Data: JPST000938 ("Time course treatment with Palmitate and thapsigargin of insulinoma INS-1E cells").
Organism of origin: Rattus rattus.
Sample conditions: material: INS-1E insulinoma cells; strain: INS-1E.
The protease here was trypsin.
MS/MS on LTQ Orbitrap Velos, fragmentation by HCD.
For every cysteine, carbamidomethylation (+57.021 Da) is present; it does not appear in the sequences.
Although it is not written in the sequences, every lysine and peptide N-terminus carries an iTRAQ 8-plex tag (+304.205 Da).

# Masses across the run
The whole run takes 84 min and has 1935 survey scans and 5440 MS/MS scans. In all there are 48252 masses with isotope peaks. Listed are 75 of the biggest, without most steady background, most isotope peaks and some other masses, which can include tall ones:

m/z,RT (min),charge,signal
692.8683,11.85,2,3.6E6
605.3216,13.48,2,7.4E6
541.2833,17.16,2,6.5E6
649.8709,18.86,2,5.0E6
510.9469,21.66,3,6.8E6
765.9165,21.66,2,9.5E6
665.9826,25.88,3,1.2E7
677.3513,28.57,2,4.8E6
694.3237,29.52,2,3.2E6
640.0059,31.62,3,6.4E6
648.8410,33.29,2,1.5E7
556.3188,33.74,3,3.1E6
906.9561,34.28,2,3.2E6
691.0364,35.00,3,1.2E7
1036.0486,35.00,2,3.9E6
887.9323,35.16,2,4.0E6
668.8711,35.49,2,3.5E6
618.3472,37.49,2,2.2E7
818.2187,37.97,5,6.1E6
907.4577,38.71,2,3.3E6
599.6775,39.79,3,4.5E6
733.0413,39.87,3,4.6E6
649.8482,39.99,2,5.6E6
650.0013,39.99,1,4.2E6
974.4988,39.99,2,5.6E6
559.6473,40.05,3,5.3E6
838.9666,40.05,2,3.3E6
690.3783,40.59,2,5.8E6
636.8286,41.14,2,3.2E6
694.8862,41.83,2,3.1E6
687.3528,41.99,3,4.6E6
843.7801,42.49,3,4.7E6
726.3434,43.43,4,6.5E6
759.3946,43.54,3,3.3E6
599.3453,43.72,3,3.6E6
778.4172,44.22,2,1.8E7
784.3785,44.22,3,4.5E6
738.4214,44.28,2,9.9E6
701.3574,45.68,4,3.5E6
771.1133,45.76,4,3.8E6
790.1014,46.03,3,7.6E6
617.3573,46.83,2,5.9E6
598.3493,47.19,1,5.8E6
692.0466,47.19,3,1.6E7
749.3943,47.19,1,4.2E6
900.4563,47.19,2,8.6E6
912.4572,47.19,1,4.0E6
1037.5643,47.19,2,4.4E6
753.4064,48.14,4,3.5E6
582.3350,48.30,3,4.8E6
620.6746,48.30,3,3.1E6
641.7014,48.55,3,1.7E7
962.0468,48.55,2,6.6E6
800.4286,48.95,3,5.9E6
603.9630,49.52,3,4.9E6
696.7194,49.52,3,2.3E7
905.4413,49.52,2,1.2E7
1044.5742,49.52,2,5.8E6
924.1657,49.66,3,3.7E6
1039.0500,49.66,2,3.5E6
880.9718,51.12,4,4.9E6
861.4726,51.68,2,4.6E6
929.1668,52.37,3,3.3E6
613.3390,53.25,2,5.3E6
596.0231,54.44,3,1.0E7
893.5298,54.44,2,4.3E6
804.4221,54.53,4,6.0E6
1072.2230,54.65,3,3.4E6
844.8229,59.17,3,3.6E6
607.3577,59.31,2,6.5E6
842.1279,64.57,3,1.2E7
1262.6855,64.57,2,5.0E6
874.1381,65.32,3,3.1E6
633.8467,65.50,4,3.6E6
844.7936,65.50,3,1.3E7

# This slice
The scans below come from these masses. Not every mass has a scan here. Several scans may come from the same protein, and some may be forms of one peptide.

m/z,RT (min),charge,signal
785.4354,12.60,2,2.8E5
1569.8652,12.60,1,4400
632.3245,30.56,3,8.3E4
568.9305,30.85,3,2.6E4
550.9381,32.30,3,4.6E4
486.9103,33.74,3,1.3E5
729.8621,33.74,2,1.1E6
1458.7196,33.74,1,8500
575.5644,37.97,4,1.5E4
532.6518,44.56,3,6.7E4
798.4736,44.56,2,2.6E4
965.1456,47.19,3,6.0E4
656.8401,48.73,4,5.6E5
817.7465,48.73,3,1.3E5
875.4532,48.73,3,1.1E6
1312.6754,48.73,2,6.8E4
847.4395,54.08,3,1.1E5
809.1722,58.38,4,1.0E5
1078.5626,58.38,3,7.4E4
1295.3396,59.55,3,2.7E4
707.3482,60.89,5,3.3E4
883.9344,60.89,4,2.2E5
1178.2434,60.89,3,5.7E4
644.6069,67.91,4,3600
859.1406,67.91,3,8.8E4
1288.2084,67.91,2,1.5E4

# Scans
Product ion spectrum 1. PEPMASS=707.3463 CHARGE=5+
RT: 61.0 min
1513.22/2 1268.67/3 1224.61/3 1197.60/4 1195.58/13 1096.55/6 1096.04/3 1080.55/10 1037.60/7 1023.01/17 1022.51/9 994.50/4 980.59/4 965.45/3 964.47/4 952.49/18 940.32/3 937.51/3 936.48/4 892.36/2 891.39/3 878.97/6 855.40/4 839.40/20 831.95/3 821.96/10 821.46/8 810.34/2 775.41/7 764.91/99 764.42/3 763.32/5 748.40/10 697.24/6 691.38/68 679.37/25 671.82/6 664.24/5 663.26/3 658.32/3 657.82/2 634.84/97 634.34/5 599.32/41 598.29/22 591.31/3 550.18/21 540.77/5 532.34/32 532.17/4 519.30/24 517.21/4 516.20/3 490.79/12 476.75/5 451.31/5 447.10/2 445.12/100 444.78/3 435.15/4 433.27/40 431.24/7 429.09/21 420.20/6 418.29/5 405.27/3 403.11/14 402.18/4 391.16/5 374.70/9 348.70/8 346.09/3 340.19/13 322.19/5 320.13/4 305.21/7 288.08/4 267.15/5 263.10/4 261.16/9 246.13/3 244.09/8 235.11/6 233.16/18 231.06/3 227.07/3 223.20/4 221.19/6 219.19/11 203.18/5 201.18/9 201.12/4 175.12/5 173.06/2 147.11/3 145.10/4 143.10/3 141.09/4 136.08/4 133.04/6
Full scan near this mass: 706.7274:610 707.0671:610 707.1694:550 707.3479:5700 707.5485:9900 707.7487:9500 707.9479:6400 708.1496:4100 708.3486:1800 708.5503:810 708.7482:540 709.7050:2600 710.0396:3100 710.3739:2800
Ion assignments: y1 +R 175.12, y2 +F 322.19, y5 +PEK 980.59, y5²⁺ 490.79, y6 +G 1037.60, y6²⁺ 519.30, y7²⁺ +C 599.32, y8 +A 1268.67, y8²⁺ 634.84, y9²⁺ +I 691.38, y10²⁺ +F 764.91, y11²⁺ +I 821.46, y12²⁺ +D 878.97, y13²⁺ +D 936.48, y15²⁺ +GD 1022.51, y16²⁺ +F 1096.04, b1 +Q 433.27, b2 +V 532.34, b3 +M[Oxidation] 679.37, b4 +C 839.40, b5 +L 952.49, b6 +Q 1080.55, b7 +D 1195.58, b4-CH4SO 775.41, a1 405.27, GD internal 173.06, DD internal 231.06, IF-CO internal 233.16, DF-CO internal 235.11, QD internal 244.09, IF internal 261.16, DF internal 263.10, GDD internal 288.08, FGD internal 320.13, DDD internal 346.09, QDF internal 391.16, CLQ internal 402.18, GDDD internal 403.11, FGDD internal 435.15, CLQD internal 517.21, C(cam) immonium 133.04, intact tag 305.21, y11²⁺ isotope 821.96, y15²⁺ isotope 1023.01, y16²⁺ isotope 1096.55
Top candidate: QVM[Oxidation]CLQDFFGDDDIFIACGPEKFR (confidence 99%)

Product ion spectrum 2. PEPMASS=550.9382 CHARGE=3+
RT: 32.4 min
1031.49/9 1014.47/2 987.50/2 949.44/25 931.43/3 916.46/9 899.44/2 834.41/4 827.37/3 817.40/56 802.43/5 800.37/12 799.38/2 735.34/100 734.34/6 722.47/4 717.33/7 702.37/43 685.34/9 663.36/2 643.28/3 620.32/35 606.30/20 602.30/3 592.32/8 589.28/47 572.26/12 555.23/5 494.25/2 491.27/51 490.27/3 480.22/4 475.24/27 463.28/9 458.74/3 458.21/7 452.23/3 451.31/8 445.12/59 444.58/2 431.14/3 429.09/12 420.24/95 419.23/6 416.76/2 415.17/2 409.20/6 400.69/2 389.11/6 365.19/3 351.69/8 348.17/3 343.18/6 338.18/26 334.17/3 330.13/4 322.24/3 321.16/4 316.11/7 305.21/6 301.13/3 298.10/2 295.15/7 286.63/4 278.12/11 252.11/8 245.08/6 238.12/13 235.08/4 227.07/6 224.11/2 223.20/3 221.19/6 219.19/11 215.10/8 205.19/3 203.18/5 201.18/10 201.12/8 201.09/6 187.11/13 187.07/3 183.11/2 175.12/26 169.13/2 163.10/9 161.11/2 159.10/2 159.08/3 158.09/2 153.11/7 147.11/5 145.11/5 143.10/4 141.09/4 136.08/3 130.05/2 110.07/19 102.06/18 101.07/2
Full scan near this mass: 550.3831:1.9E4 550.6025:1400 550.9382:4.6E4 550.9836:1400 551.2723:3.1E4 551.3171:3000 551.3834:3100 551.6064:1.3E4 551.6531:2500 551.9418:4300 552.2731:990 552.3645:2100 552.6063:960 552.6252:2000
Ion assignments: y1 +R 175.12, y2 +Y 338.18, y3 +H 475.24, y3²⁺ 238.12, y4 +N 589.28, y4²⁺ 295.15, y5 +L 702.37, y5²⁺ 351.69, y6 +D 817.40, y6²⁺ 409.20, y7 +V 916.46, y7²⁺ 458.74, y8 +D 1031.49, b1 +D 420.24, b2 +A 491.27, b3 +E 620.32, b4 +D 735.34, b5 +V 834.41, b6 +D 949.44, y1-NH3 158.09, y2-NH3 321.16, y3-NH3 458.21, y4-NH3 572.26, y4-NH3²⁺ 286.63, y5-NH3 685.34, y5-NH3²⁺ 343.18, y6-H2O 799.38, y6-NH3 800.37, y6-NH3²⁺ 400.69, y7-NH3 899.44, y8-NH3 1014.47, b3-H2O 602.30, b4-H2O 717.33, b6-H2O 931.43, a2 463.28, a3 592.32, DV-CO internal 187.11, AE internal 201.09, DV internal 215.10, NH-CO internal 224.11, ED-H2O internal 227.07, ED internal 245.08, NH internal 252.11, AED-H2O internal 298.10, HY internal 301.13, AED internal 316.11, DVD internal 330.13, LNH internal 365.19, NHY internal 415.17, DLNH internal 480.22, E immonium 102.06, H immonium 110.07, Y immonium 136.08, intact tag 305.21
Top candidate: DAEDVDLNHYR (confidence 99%)

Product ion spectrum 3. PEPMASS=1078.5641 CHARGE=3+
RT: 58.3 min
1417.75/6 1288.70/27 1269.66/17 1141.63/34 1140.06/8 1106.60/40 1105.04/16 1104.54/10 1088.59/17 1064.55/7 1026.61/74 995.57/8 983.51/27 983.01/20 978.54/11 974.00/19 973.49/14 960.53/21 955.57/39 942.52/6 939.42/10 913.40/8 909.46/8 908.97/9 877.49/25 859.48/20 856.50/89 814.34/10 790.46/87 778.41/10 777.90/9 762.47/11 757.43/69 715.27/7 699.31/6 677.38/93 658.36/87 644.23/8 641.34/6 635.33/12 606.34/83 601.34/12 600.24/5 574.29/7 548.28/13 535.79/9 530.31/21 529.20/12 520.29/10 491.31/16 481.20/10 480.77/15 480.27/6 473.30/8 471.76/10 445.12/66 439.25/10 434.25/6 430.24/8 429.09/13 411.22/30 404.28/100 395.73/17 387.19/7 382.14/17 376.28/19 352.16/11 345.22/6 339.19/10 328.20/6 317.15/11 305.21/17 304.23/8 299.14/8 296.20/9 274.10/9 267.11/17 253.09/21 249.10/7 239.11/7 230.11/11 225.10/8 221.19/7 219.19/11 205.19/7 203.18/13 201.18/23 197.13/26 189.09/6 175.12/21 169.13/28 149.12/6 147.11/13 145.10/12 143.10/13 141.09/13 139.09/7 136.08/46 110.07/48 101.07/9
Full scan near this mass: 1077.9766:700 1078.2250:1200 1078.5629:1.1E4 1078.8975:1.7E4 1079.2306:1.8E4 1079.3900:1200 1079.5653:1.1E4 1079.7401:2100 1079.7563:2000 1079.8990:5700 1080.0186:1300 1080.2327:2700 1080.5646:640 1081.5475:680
Ion assignments: y1 +R 175.12, y3 +GL 345.22, y6 +GGA 530.31, y7 +A 601.34, y8 +G 658.36, y9 +V 757.43, y10 +V 856.50, y11 +V 955.57, y12 +A 1026.61, y13 +D 1141.63, y14 +F 1288.70, y15 +E 1417.75, y16²⁺ +H 777.90, y20²⁺ 983.01, y21²⁺ +Y 1064.55, b1 +V 404.28, b2 +S 491.31, b3 +D 606.34, b4 +A 677.38, b5 +I 790.46, b6 +S 877.49, b7 +T 978.54, b8 +Q 1106.60, b9 +Y 1269.66, b14²⁺ 908.97, b15²⁺ +E 973.49, b17²⁺ +FD 1104.54, b18²⁺ +A 1140.06, y3-NH3 328.20, y8-NH3 641.34, y20-H2O²⁺ 974.00, b6-H2O 859.48, b7-H2O 960.53, b8-H2O 1088.59, a1 376.28, a5 762.47, PV-CO internal 169.13, ST internal 189.09, PV internal 197.13, DH-CO internal 225.10, TQ internal 230.11, HE-CO internal 239.11, HE-H2O internal 249.10, DH internal 253.09, HE internal 267.11, SDA internal 274.10, PVV internal 296.20, STQ-H2O internal 299.14, STQ internal 317.15, VDH internal 352.16, DHE internal 382.14, SDAI internal 387.19, PVVD internal 411.22, VDHE internal 481.20, DHEF internal 529.20, PVVDH internal 548.28, Q immonium 101.07, H immonium 110.07, Y immonium 136.08, intact tag 305.21, y16²⁺ isotope 778.41, b14²⁺ isotope 909.46, y20²⁺ isotope 983.51, b17²⁺ isotope 1105.04
Top candidate: VSDAISTQYPVVDHEFDAVVVGAGGAGLR (confidence 99%)

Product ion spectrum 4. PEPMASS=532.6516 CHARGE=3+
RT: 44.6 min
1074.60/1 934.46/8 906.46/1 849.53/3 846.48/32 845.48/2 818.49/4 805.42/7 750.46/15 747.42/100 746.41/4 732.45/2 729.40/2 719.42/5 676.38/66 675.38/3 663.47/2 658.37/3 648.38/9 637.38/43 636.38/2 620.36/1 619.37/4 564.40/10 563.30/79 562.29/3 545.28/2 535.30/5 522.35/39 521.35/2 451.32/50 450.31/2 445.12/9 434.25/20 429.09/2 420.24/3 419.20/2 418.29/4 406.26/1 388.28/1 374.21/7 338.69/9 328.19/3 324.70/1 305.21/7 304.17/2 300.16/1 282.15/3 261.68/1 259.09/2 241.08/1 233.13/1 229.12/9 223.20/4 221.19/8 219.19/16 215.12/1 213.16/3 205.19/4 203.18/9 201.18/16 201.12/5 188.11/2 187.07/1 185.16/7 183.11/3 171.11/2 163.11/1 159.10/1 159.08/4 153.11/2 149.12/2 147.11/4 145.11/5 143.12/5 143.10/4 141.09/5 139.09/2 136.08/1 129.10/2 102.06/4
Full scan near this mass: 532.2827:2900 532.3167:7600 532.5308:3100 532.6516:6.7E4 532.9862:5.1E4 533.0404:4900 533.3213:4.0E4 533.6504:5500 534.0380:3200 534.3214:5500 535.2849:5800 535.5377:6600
Ion assignments: y1 +K 451.32, y2 +A 522.35, y2²⁺ 261.68, y3 +D 637.38, y4 +L 750.46, y5 +V 849.53, b1 +E 434.25, b2 +E 563.30, b3 +I 676.38, b4 +A 747.42, b5 +V 846.48, b7 +LD 1074.60, y3-H2O 619.37, y4-H2O 732.45, b2-H2O 545.28, b3-H2O 658.37, b4-H2O 729.40, a1 406.26, a2 535.30, a3 648.38, a4 719.42, a5 818.49, AV-CO internal 143.12, DA-CO internal 159.08, AV internal 171.11, VL-CO internal 185.16, DA internal 187.07, LD-CO internal 201.12, VL internal 213.16, LD internal 229.12, LDA internal 300.16, VLD internal 328.19, E immonium 102.06, intact tag 305.21
Top candidate: EEIAVLDAK (confidence 99%)

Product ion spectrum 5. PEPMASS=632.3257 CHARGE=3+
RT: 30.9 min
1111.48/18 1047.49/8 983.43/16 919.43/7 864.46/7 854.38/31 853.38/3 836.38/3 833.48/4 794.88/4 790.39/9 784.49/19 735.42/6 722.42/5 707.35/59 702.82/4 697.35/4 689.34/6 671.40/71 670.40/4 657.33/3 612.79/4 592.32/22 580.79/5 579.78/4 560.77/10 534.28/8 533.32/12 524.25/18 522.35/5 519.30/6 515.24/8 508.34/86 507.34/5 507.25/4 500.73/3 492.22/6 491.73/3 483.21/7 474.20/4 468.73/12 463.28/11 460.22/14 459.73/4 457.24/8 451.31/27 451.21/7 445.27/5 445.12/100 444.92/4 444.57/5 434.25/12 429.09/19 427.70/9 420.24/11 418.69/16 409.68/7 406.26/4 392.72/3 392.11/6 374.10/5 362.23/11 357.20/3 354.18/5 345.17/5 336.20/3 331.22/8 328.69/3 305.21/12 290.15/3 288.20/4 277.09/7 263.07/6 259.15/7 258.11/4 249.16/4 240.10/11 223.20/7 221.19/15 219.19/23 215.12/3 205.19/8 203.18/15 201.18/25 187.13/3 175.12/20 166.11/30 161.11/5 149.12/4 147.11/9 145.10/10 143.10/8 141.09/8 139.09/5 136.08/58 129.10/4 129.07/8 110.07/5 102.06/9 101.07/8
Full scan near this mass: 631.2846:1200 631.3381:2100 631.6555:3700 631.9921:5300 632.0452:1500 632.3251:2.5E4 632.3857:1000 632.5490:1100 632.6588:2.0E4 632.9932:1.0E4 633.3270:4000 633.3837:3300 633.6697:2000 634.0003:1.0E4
Ion assignments: y1 +K 451.31, y2 +G 508.34, y3 +Y 671.40, y3²⁺ 336.20, y4 +L 784.49, b1 +G 362.23, b2 +T 463.28, b3 +E 592.32, b4 +D 707.35, b5 +M[Oxidation] 854.38, b6 +E 983.43, b7 +Q 1111.48, b2-H2O 445.27, b4-H2O 689.34, b5-CH4SO 790.39, b5-H2O 836.38, b6-CH4SO 919.43, b7-CH4SO 1047.49, EDM[Oxidation]-H2O internal 374.10, EDM[Oxidation] internal 392.11, Q immonium 101.07, E immonium 102.06, Y immonium 136.08, intact tag 305.21
Top candidate: GTEDM[Oxidation]EQLYGK (confidence 99%)

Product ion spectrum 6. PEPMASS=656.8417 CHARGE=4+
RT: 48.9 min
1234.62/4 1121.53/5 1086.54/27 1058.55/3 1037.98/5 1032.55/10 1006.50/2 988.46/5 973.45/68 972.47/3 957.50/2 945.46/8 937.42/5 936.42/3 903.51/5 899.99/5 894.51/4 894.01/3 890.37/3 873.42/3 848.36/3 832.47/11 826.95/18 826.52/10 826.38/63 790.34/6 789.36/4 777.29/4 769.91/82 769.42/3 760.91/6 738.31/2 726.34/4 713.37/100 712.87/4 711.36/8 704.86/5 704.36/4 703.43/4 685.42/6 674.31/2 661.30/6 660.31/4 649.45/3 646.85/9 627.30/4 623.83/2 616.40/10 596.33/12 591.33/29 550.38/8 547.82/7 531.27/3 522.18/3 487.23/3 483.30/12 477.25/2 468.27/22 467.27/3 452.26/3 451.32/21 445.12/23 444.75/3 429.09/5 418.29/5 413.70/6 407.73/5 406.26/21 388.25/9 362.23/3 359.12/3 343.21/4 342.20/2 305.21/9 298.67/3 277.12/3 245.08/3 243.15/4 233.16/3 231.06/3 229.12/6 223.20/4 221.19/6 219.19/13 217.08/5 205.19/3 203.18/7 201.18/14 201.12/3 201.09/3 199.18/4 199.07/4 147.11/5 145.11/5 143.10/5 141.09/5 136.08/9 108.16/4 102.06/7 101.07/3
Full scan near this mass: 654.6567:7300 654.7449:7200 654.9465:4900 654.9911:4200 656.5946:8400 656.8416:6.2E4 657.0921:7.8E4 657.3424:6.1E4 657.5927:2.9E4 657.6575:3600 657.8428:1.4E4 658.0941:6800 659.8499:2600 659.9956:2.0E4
Ion assignments: y1 +K 451.32, y2 +V 550.38, y3 +V 649.45, y5²⁺ +CR 483.30, y6²⁺ +E 547.82, y7²⁺ +S 591.33, y9²⁺ +DE 713.37, y10²⁺ +L 769.91, y12²⁺ +FL 899.99, y13²⁺ +D 957.50, b1 +Y 468.27, b2 +Q 596.33, b3 +D 711.36, b4 +D 826.38, b5 +F 973.45, b6 +L 1086.54, b13²⁺ 988.46, b14²⁺ +V 1037.98, y8-H2O²⁺ 646.85, y9-H2O²⁺ 704.36, y9-NH3²⁺ 704.86, y10-H2O²⁺ 760.91, y14-NH3²⁺ 1006.50, a5 945.46, a6 1058.55, ES-H2O internal 199.07, LD-CO internal 201.12, ES internal 217.08, LD internal 229.12, DD internal 231.06, DE internal 245.08, LLD internal 342.20, QDD internal 359.12, Q immonium 101.07, E immonium 102.06, Y immonium 136.08, intact tag 305.21
Top candidate: YQDDFLLDESECRVVK (confidence 99%)

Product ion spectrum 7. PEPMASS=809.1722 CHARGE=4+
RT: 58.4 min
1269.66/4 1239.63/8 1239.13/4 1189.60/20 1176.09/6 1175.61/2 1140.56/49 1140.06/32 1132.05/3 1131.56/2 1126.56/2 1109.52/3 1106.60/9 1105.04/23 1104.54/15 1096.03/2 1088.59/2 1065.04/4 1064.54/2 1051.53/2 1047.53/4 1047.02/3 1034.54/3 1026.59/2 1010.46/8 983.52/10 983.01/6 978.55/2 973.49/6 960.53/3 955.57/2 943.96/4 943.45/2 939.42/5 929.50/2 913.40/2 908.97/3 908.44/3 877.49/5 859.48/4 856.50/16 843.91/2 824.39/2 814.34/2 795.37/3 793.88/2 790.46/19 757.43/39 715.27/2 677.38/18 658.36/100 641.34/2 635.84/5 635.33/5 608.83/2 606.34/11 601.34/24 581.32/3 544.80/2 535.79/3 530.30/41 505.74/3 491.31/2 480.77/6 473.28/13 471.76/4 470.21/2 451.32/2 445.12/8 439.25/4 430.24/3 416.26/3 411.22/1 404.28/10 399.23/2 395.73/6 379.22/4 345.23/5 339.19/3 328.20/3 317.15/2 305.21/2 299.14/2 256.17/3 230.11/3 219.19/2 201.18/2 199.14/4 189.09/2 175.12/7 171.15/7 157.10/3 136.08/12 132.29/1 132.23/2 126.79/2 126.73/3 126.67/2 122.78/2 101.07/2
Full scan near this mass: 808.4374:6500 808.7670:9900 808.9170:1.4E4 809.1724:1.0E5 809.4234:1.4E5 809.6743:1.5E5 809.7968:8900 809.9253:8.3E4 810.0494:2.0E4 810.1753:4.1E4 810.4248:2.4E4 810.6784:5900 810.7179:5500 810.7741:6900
Same neutral mass as scan 3, at another charge and at about the same time. Shared peaks include scan 3's y6, y7, y8, y9, y10, y11, y20²⁺ and y21²⁺.
Ion assignments: y1 +R 175.12, y3 +GL 345.23, y4 +A 416.26, y5 +G 473.28, y6 +G 530.30, y7 +A 601.34, y8 +G 658.36, y9 +V 757.43, y9²⁺ 379.22, y10 +V 856.50, y11 +V 955.57, y20²⁺ 983.01, y21²⁺ +Y 1064.54, b1 +V 404.28, b2 +S 491.31, b3 +D 606.34, b4 +A 677.38, b5 +I 790.46, b6 +S 877.49, b8 +TQ 1106.60, b9 +Y 1269.66, b14²⁺ 908.97, b15²⁺ +E 973.49, b16²⁺ +F 1047.02, b17²⁺ +D 1104.54, b18²⁺ +A 1140.06, b19²⁺ +V 1189.60, b20²⁺ +V 1239.13, y3-NH3 328.20, y4-NH3 399.23, y8-NH3 641.34, b6-H2O 859.48, b7-H2O 960.53, b8-H2O 1088.59, b17-NH3²⁺ 1096.03, b18-NH3²⁺ 1131.56, VG internal 157.10, VV-CO internal 171.15, ST internal 189.09, VV internal 199.14, TQ internal 230.11, VVG internal 256.17, STQ-H2O internal 299.14, STQ internal 317.15, PVVD internal 411.22, Q immonium 101.07, Y immonium 136.08, intact tag 305.21, y20²⁺ isotope 983.52, b16²⁺ isotope 1047.53, y21²⁺ isotope 1065.04, b17²⁺ isotope 1105.04, b18-NH3²⁺ isotope 1132.05, b18²⁺ isotope 1140.56, b20²⁺ isotope 1239.63
Top candidate: VSDAISTQYPVVDHEFDAVVVGAGGAGLR (confidence 99%)

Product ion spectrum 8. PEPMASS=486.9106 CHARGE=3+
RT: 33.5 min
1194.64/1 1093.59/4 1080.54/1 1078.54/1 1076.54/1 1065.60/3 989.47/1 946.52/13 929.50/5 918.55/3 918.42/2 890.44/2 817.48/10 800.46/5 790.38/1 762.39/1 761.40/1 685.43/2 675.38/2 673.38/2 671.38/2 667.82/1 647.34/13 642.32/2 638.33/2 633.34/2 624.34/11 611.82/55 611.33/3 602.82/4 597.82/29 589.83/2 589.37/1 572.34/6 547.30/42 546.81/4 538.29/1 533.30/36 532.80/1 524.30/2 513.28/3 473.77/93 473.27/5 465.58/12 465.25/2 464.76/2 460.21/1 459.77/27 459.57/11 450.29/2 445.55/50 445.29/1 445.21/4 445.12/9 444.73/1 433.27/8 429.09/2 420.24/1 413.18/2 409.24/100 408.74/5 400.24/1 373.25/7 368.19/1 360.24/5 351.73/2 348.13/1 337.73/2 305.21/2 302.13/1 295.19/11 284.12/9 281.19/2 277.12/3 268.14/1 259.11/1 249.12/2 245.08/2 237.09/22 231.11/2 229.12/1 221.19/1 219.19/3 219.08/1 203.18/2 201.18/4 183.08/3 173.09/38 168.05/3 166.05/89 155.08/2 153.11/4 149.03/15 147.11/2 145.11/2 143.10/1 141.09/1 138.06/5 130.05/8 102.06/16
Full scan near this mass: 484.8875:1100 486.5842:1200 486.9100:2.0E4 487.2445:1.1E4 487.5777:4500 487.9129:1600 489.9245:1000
Ion assignments: y1 +M[Oxidation] 166.05, y2 +A 237.09, b1 +Q 433.27, b2 +R 589.37, b2²⁺ 295.19, b3²⁺ +I 351.73, b4 +D 817.48, b4²⁺ 409.24, b5 +E 946.52, b5²⁺ 473.77, b6 +F 1093.59, b6²⁺ 547.30, b7²⁺ +E 611.82, b8²⁺ +A 647.34, y2-CH4SO 173.09, y2-H2O 219.08, y3-CH4SO 302.13, b2-NH3 572.34, b3-NH3 685.43, b4-NH3 800.46, b4-H2O²⁺ 400.24, b5-NH3 929.50, b5-H2O²⁺ 464.76, b5-NH3²⁺ 465.25, b6-H2O²⁺ 538.29, b7-H2O²⁺ 602.82, b8-H2O²⁺ 638.33, a6 1065.60, prec-CH4SO³⁺ 465.58, ID internal 229.12, DE internal 245.08, EF-CO internal 249.12, EF-H2O internal 259.11, EF internal 277.12, E immonium 102.06, intact tag 305.21
Top candidate: QRIDEFEAM[Oxidation] (confidence 99%)

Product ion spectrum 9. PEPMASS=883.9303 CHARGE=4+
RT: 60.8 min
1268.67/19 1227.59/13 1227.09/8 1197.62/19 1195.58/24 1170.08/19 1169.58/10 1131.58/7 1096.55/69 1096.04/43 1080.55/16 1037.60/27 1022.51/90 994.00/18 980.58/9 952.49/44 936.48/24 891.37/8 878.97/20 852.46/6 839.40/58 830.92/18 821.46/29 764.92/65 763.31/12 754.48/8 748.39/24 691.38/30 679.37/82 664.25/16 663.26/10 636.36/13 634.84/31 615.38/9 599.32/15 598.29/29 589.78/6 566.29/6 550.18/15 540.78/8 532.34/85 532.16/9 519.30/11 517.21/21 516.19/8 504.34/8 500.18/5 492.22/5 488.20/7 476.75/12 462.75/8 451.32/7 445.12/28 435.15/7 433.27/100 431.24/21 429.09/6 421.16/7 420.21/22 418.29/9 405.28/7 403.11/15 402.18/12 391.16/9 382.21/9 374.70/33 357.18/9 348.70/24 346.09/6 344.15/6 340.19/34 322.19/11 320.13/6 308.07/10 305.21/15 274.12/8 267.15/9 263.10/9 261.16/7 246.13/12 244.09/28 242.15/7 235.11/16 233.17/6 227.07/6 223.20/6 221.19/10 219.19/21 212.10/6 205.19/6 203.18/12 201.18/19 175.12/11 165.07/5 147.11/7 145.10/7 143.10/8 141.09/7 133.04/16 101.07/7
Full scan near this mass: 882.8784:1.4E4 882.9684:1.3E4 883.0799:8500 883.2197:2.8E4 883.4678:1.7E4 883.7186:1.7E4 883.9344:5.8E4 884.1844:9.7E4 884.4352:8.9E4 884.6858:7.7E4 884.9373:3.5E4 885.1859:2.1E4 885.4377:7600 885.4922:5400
Same neutral mass as scan 1, in a different charge state and at about the same time. Recurring here: scan 1's y8²⁺, y9²⁺, y10²⁺, y11²⁺, y12²⁺, y13²⁺, y15²⁺ and y16²⁺.
Ion assignments: y1 +R 175.12, y2 +F 322.19, y3 +K 754.48, y5 +PE 980.58, y6 +G 1037.60, y6²⁺ 519.30, y7 +C 1197.62, y7²⁺ 599.32, y8 +A 1268.67, y8²⁺ 634.84, y9²⁺ +I 691.38, y10²⁺ +F 764.92, y11²⁺ +I 821.46, y12²⁺ +D 878.97, y13²⁺ +D 936.48, y14²⁺ +D 994.00, y15²⁺ +G 1022.51, y16²⁺ +F 1096.04, y17²⁺ +F 1169.58, y18²⁺ +D 1227.09, b1 +Q 433.27, b2 +V 532.34, b3 +M[Oxidation] 679.37, b4 +C 839.40, b5 +L 952.49, b6 +Q 1080.55, b7 +D 1195.58, b3-CH4SO 615.38, b7-CH4SO 1131.58, a1 405.28, a2 504.34, IF-CO internal 233.17, DF-CO internal 235.11, LQ internal 242.15, QD internal 244.09, CL-CO internal 246.13, IF internal 261.16, DF internal 263.10, CL internal 274.12, M[Oxidation]C internal 308.07, FGD internal 320.13, DDI internal 344.15, DDD internal 346.09, LQD internal 357.18, QDF internal 391.16, CLQ internal 402.18, GDDD internal 403.11, M[Oxidation]CL internal 421.16, FGDD internal 435.15, FIAC internal 492.22, CLQD internal 517.21, Q immonium 101.07, C(cam) immonium 133.04, intact tag 305.21, y16²⁺ isotope 1096.55, y17²⁺ isotope 1170.08, y18²⁺ isotope 1227.59
Top candidate: QVM[Oxidation]CLQDFFGDDDIFIACGPEKFR (confidence 99%)

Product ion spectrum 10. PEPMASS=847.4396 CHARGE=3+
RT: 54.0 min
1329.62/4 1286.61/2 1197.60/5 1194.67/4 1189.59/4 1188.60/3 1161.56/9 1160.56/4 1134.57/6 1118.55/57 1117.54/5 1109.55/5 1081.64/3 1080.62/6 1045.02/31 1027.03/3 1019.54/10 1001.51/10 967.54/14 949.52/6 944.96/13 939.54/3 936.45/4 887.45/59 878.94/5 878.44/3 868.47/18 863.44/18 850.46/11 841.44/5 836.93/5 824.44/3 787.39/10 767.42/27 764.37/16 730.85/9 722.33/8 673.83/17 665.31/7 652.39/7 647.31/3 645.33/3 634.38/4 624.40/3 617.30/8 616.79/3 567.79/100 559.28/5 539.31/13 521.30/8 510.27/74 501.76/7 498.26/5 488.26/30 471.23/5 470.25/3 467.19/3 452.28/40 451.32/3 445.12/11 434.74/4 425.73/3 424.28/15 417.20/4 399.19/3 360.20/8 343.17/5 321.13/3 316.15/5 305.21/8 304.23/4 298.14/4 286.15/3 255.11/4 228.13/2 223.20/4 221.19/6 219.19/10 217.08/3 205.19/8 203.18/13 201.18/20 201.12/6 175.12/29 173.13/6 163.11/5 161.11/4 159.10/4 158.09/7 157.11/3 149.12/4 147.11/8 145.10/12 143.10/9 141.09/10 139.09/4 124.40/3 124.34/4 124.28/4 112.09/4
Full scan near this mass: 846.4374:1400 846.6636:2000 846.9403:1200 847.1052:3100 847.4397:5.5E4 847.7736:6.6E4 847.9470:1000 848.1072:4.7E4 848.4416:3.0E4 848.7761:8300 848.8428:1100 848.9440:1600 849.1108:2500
Ion assignments: y1 +R 175.12, y4 +GGA 360.20, y5 +Q 488.26, y6 +E 617.30, y7 +F 764.37, y8 +V 863.44, y9 +R 1019.54, y9²⁺ 510.27, y10 +D 1134.57, y10²⁺ 567.79, y12²⁺ +PD 673.83, y13²⁺ +N 730.85, y14²⁺ +I 787.39, y15²⁺ +V 836.93, y16²⁺ +T 887.45, y17²⁺ +D 944.96, y18²⁺ +L 1001.51, y19²⁺ +S 1045.02, b1 +F 452.28, b2 +S 539.31, b3 +L 652.39, b4 +D 767.42, b5 +T 868.47, b6 +V 967.54, b7 +I 1080.62, b8 +N 1194.67, b15²⁺ 1027.03, y1-H2O 157.11, y1-NH3 158.09, y3-NH3 286.15, y4-NH3 343.17, y5-NH3 471.23, y9-NH3²⁺ 501.76, y10-NH3 1117.54, y10-NH3²⁺ 559.28, y11-NH3²⁺ 616.79, y12-NH3 1329.62, y12-NH3²⁺ 665.31, y13-NH3²⁺ 722.33, y16-H2O²⁺ 878.44, y16-NH3²⁺ 878.94, y17-NH3²⁺ 936.45, b2-H2O 521.30, b3-H2O 634.38, b5-H2O 850.46, b6-H2O 949.52, a1 424.28, a3 624.40, a6 939.54, prec-H2O³⁺ 841.44, SL-CO internal 173.13, SL internal 201.12, DT internal 217.08, IN internal 228.13, SLD-H2O internal 298.14, SLD internal 316.15, SLDT internal 417.20, R-NH3 immonium 112.09, intact tag 305.21, b7 isotope 1081.64
Top candidate: FSLDTVINPDDRVFEQGGAR (confidence 99%)

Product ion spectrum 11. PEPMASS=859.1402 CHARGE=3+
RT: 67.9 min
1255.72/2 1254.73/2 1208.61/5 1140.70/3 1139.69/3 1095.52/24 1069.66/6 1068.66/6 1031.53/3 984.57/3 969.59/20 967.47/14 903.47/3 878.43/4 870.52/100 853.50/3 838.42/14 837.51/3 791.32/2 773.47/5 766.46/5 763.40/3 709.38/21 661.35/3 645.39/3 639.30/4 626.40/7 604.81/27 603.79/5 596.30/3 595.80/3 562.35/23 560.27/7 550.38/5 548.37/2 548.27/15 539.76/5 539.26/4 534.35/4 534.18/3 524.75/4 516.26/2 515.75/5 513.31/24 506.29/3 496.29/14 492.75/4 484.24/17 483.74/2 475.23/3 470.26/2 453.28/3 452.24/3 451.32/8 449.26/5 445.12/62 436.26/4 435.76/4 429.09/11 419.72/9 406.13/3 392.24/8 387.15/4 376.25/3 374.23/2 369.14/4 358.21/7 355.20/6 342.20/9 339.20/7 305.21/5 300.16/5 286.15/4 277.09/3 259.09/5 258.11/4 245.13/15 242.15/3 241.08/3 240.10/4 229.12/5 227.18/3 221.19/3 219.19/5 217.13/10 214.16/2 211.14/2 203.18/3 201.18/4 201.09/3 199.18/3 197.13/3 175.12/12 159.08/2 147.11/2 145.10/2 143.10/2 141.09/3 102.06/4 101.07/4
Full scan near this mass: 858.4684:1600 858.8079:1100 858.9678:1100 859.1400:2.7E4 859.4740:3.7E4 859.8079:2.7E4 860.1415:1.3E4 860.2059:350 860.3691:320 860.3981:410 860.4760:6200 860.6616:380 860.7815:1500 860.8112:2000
Ion assignments: y1 +R 175.12, y4 +PLQ 513.31, y5 +L 626.40, y6 +F 773.47, y7 +P 870.52, y7²⁺ 435.76, y8 +V 969.59, y9 +V 1068.66, y10 +A 1139.69, y11 +D 1254.73, b1 +S 392.24, b2 +G 449.26, b3 +I 562.35, b4 +M[Oxidation] 709.38, b5 +E 838.42, b6 +E 967.47, b7 +Q 1095.52, b8 +L 1208.61, y2-NH3 286.15, y4-NH3 496.29, b4-CH4SO 645.39, b6-CH4SO 903.47, b7-CH4SO 1031.53, a3 534.35, VP internal 197.13, LL-CO internal 199.18, LP internal 211.14, QL-CO internal 214.16, PF-CO internal 217.13, LL internal 227.18, LD internal 229.12, EQ-H2O internal 240.10, EE-H2O internal 241.08, QL internal 242.15, PF internal 245.13, EQ internal 258.11, EE internal 259.09, M[Oxidation]E internal 277.09, LDA internal 300.16, PLQ internal 339.20, LLD internal 342.20, PFL internal 358.21, EEQ-H2O internal 369.14, EEQ internal 387.15, M[Oxidation]EE internal 406.13, QLLD internal 470.26, M[Oxidation]EEQ internal 534.18, Q immonium 101.07, E immonium 102.06, intact tag 305.21, y7²⁺ isotope 436.26, y9 isotope 1069.66, y10 isotope 1140.70, y11 isotope 1255.72
Top candidate: SGIM[Oxidation]EEQLLDAVVPFLPLQR (confidence 99%)

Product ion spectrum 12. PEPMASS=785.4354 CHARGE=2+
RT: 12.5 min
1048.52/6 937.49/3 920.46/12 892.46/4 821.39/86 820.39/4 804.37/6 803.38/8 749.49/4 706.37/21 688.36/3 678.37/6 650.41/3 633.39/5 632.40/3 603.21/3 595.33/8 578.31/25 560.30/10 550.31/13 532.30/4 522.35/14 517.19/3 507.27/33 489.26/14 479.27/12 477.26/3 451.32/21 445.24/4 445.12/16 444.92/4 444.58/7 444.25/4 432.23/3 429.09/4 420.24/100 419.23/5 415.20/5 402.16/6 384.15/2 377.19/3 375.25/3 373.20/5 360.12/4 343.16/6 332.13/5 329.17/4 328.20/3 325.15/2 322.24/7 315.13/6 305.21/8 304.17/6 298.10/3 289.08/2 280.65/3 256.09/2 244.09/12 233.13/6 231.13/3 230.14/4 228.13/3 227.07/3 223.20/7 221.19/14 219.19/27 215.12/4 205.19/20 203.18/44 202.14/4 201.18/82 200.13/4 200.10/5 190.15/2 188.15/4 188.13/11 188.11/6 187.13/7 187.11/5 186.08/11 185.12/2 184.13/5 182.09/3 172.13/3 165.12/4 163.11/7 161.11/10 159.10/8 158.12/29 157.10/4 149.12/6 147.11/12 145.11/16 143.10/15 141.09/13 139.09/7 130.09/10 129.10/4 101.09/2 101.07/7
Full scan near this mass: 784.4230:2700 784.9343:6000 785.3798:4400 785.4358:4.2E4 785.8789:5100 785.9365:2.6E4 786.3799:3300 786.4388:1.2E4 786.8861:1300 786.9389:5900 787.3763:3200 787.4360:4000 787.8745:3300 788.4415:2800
Ion assignments: y1 +K 451.32, y2 +A 522.35, y3 +Q 650.41, y4 +V 749.49, y4²⁺ 375.25, y7²⁺ +AQD 532.30, b1 +D 420.24, b2 +S 507.27, b3 +A 578.31, b4 +Q 706.37, b5 +D 821.39, b6 +V 920.46, b7 +Q 1048.52, y3-H2O 632.40, y3-NH3 633.39, b2-H2O 489.26, b3-H2O 560.30, b4-H2O 688.36, b5-H2O 803.38, b5-NH3 804.37, a2 479.27, a3 550.31, a4 678.37, a6 892.46, AQD internal 315.13, QDV internal 343.16, SAQD internal 402.16, Q immonium 101.07, intact tag 305.21
Top candidate: DSAQDVQAK (confidence 99%)

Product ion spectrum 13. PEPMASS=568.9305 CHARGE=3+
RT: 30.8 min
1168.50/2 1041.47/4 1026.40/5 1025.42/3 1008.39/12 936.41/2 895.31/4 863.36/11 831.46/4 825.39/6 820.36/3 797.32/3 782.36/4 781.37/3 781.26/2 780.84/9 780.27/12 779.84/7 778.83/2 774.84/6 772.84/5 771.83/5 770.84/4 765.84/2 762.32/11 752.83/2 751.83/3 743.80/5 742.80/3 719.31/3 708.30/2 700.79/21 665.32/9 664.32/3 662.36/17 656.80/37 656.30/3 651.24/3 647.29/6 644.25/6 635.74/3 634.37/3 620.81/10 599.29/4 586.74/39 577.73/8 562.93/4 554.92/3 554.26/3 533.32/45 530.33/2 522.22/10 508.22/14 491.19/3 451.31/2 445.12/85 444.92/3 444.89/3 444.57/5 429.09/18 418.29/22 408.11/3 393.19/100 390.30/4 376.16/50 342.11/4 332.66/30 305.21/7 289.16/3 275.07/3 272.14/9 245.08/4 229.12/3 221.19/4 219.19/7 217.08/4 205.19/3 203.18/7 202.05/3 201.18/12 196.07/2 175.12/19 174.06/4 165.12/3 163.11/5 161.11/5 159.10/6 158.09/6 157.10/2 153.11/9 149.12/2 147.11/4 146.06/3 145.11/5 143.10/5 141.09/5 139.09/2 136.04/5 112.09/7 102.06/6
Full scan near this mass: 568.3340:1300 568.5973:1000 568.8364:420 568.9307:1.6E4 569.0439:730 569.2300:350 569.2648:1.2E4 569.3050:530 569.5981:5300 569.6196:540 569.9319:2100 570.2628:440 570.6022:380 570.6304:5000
Ion assignments: no assignments
Top candidate: unassigned

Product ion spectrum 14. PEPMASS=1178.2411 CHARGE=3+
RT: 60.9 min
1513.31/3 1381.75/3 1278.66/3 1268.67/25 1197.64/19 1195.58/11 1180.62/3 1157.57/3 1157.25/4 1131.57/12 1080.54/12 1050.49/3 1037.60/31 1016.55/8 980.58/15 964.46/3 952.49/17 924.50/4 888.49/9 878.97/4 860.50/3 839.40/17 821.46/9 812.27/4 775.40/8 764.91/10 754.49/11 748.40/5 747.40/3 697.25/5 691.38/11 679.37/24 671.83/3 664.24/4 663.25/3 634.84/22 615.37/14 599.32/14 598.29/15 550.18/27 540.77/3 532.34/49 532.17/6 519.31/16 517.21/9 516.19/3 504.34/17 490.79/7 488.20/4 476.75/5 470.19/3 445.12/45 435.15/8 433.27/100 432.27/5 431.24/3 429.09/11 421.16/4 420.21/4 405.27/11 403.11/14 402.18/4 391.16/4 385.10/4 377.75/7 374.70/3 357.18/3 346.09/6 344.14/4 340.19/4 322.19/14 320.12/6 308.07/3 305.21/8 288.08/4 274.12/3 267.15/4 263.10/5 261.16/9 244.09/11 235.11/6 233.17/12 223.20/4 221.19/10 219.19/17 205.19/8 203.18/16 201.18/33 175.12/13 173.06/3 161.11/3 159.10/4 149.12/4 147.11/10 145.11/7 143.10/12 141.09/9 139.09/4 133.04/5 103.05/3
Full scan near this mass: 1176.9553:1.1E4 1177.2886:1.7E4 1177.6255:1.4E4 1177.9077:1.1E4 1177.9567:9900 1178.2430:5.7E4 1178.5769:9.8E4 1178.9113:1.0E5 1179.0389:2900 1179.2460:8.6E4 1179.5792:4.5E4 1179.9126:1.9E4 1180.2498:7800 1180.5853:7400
Same neutral mass as scan 1, at another charge and at about the same time. Shared peaks include scan 1's y6²⁺, y7²⁺, y8, y8²⁺, y9²⁺, y10²⁺, y11²⁺ and y12²⁺.
Ion assignments: y1 +R 175.12, y2 +F 322.19, y3 +K 754.49, y3²⁺ 377.75, y5 +PE 980.58, y5²⁺ 490.79, y6 +G 1037.60, y6²⁺ 519.31, y7 +C 1197.64, y7²⁺ 599.32, y8 +A 1268.67, y8²⁺ 634.84, y9 +I 1381.75, y9²⁺ 691.38, y10²⁺ +F 764.91, y11²⁺ +I 821.46, y12²⁺ +D 878.97, b1 +Q 433.27, b2 +V 532.34, b3 +M[Oxidation] 679.37, b4 +C 839.40, b5 +L 952.49, b6 +Q 1080.54, b7 +D 1195.58, b3-CH4SO 615.37, b4-CH4SO 775.40, b5-CH4SO 888.49, b6-CH4SO 1016.55, b7-CH4SO 1131.57, a1 405.27, a2 504.34, a5 924.50, GD internal 173.06, IF-CO internal 233.17, DF-CO internal 235.11, QD internal 244.09, IF internal 261.16, DF internal 263.10, CL internal 274.12, GDD internal 288.08, M[Oxidation]C internal 308.07, FGD internal 320.12, DDI internal 344.14, DDD internal 346.09, LQD internal 357.18, QDF internal 391.16, CLQ internal 402.18, GDDD internal 403.11, M[Oxidation]CL internal 421.16, FGDD internal 435.15, CLQD internal 517.21, C(cam) immonium 133.04, intact tag 305.21
Top candidate: QVM[Oxidation]CLQDFFGDDDIFIACGPEKFR (confidence 99%)

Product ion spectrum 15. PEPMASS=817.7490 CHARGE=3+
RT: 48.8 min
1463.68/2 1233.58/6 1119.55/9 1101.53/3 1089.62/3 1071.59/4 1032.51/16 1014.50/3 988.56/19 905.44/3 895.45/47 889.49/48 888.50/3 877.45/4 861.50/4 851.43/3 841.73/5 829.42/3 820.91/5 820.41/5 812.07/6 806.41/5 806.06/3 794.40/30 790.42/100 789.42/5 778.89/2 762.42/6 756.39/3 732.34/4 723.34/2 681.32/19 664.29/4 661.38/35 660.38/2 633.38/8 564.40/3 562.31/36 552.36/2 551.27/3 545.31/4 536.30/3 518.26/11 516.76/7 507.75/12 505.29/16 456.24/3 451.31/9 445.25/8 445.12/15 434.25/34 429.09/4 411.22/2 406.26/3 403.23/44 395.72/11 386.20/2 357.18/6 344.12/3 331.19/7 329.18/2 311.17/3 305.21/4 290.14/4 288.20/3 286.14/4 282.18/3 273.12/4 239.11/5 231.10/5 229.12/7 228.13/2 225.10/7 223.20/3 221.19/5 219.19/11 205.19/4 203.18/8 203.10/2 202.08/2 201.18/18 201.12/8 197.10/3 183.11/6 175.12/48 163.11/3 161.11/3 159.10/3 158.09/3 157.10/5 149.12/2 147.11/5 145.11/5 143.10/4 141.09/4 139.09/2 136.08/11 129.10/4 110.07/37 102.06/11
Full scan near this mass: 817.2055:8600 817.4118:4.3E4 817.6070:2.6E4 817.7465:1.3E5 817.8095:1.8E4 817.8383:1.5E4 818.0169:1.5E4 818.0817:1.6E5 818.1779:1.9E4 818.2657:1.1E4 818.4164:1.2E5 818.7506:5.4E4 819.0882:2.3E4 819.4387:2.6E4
Ion assignments: y1 +R 175.12, y2 +D 290.14, y3 +L 403.23, y4 +D 518.26, y5 +Y 681.32, y6 +L 794.40, y7 +T 895.45, y8 +H 1032.51, y8²⁺ 516.76, y9 +S 1119.55, y10 +N 1233.58, y12 +TE 1463.68, y12²⁺ 732.34, b1 +E 434.25, b2 +A 505.29, b3 +G 562.31, b4 +V 661.38, b5 +E 790.42, b6 +V 889.49, b7 +V 988.56, b12²⁺ 778.89, b13²⁺ +T 829.42, y1-NH3 158.09, y2-NH3 273.12, y3-NH3 386.20, y5-NH3 664.29, y7-H2O 877.45, y8-H2O 1014.50, y8-H2O²⁺ 507.75, y9-H2O 1101.53, y9-H2O²⁺ 551.27, y12-H2O²⁺ 723.34, b8-H2O 1071.59, b13-H2O²⁺ 820.41, b13-NH3²⁺ 820.91, a1 406.26, a4 633.38, a5 762.42, a6 861.50, prec-NH3³⁺ 812.07, GV-CO internal 129.10, GV internal 157.10, VT-H2O internal 183.11, SH-CO internal 197.10, VT internal 201.12, NS internal 202.08, TE-CO internal 203.10, SH internal 225.10, AGV internal 228.13, VE internal 229.12, TE internal 231.10, HT internal 239.11, GVE internal 286.14, AGVE internal 357.18, E immonium 102.06, H immonium 110.07, Y immonium 136.08, intact tag 305.21
Top candidate: EAGVEVVTENSHTLYDLDR (confidence 99%)

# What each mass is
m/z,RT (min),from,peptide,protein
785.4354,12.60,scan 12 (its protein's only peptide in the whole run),DSAQDVQAK,Flii (rests on one peptide)
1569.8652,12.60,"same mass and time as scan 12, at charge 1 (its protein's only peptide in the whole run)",DSAQDVQAK,Flii (rests on one peptide)
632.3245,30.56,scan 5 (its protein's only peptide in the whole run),GTEDM[Oxidation]EQLYGK,Tsen2 (rests on one peptide)
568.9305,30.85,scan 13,unknown,-
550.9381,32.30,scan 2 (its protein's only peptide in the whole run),DAEDVDLNHYR,Ppp1r7 (rests on one peptide)
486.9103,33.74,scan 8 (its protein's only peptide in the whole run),QRIDEFEAM[Oxidation],Ezr (rests on one peptide)
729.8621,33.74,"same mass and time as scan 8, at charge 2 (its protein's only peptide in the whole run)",QRIDEFEAM[Oxidation],Ezr (rests on one peptide)
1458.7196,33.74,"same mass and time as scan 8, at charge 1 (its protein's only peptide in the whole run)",QRIDEFEAM[Oxidation],Ezr (rests on one peptide)
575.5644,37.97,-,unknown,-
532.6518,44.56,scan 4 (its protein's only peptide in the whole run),EEIAVLDAK,Fhdc1 (rests on one peptide)
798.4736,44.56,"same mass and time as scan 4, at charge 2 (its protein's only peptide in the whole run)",EEIAVLDAK,Fhdc1 (rests on one peptide)
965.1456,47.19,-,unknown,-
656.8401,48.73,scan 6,YQDDFLLDESECRVVK,Dclk1
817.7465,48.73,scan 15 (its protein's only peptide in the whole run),EAGVEVVTENSHTLYDLDR,Cry2 (rests on one peptide)
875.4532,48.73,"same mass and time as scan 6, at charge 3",YQDDFLLDESECRVVK,Dclk1
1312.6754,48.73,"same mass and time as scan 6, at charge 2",YQDDFLLDESECRVVK,Dclk1
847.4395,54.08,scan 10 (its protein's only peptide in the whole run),FSLDTVINPDDRVFEQGGAR,Isca2 (rests on one peptide)
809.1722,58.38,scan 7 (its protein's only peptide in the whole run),VSDAISTQYPVVDHEFDAVVVGAGGAGLR,Sdha (rests on one peptide)
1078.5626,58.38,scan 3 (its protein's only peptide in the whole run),VSDAISTQYPVVDHEFDAVVVGAGGAGLR,Sdha (rests on one peptide)
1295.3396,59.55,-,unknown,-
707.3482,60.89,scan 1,QVM[Oxidation]CLQDFFGDDDIFIACGPEKFR,Dclk1
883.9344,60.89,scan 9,QVM[Oxidation]CLQDFFGDDDIFIACGPEKFR,Dclk1
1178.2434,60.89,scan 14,QVM[Oxidation]CLQDFFGDDDIFIACGPEKFR,Dclk1
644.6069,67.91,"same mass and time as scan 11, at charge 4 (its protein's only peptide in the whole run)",SGIM[Oxidation]EEQLLDAVVPFLPLQR,Tor2a (rests on one peptide)
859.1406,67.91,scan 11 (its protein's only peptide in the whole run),SGIM[Oxidation]EEQLLDAVVPFLPLQR,Tor2a (rests on one peptide)
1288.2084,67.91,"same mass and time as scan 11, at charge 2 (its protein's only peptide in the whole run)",SGIM[Oxidation]EEQLLDAVVPFLPLQR,Tor2a (rests on one peptide)

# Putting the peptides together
- Scans 1, 6, 9 and 14: 2 peptides of Serine/threonine-protein kinase DCLK1 (Dclk1, A0A8I5ZWQ8, Rattus norvegicus). These scans cover residues 241-280 of its 756 residues.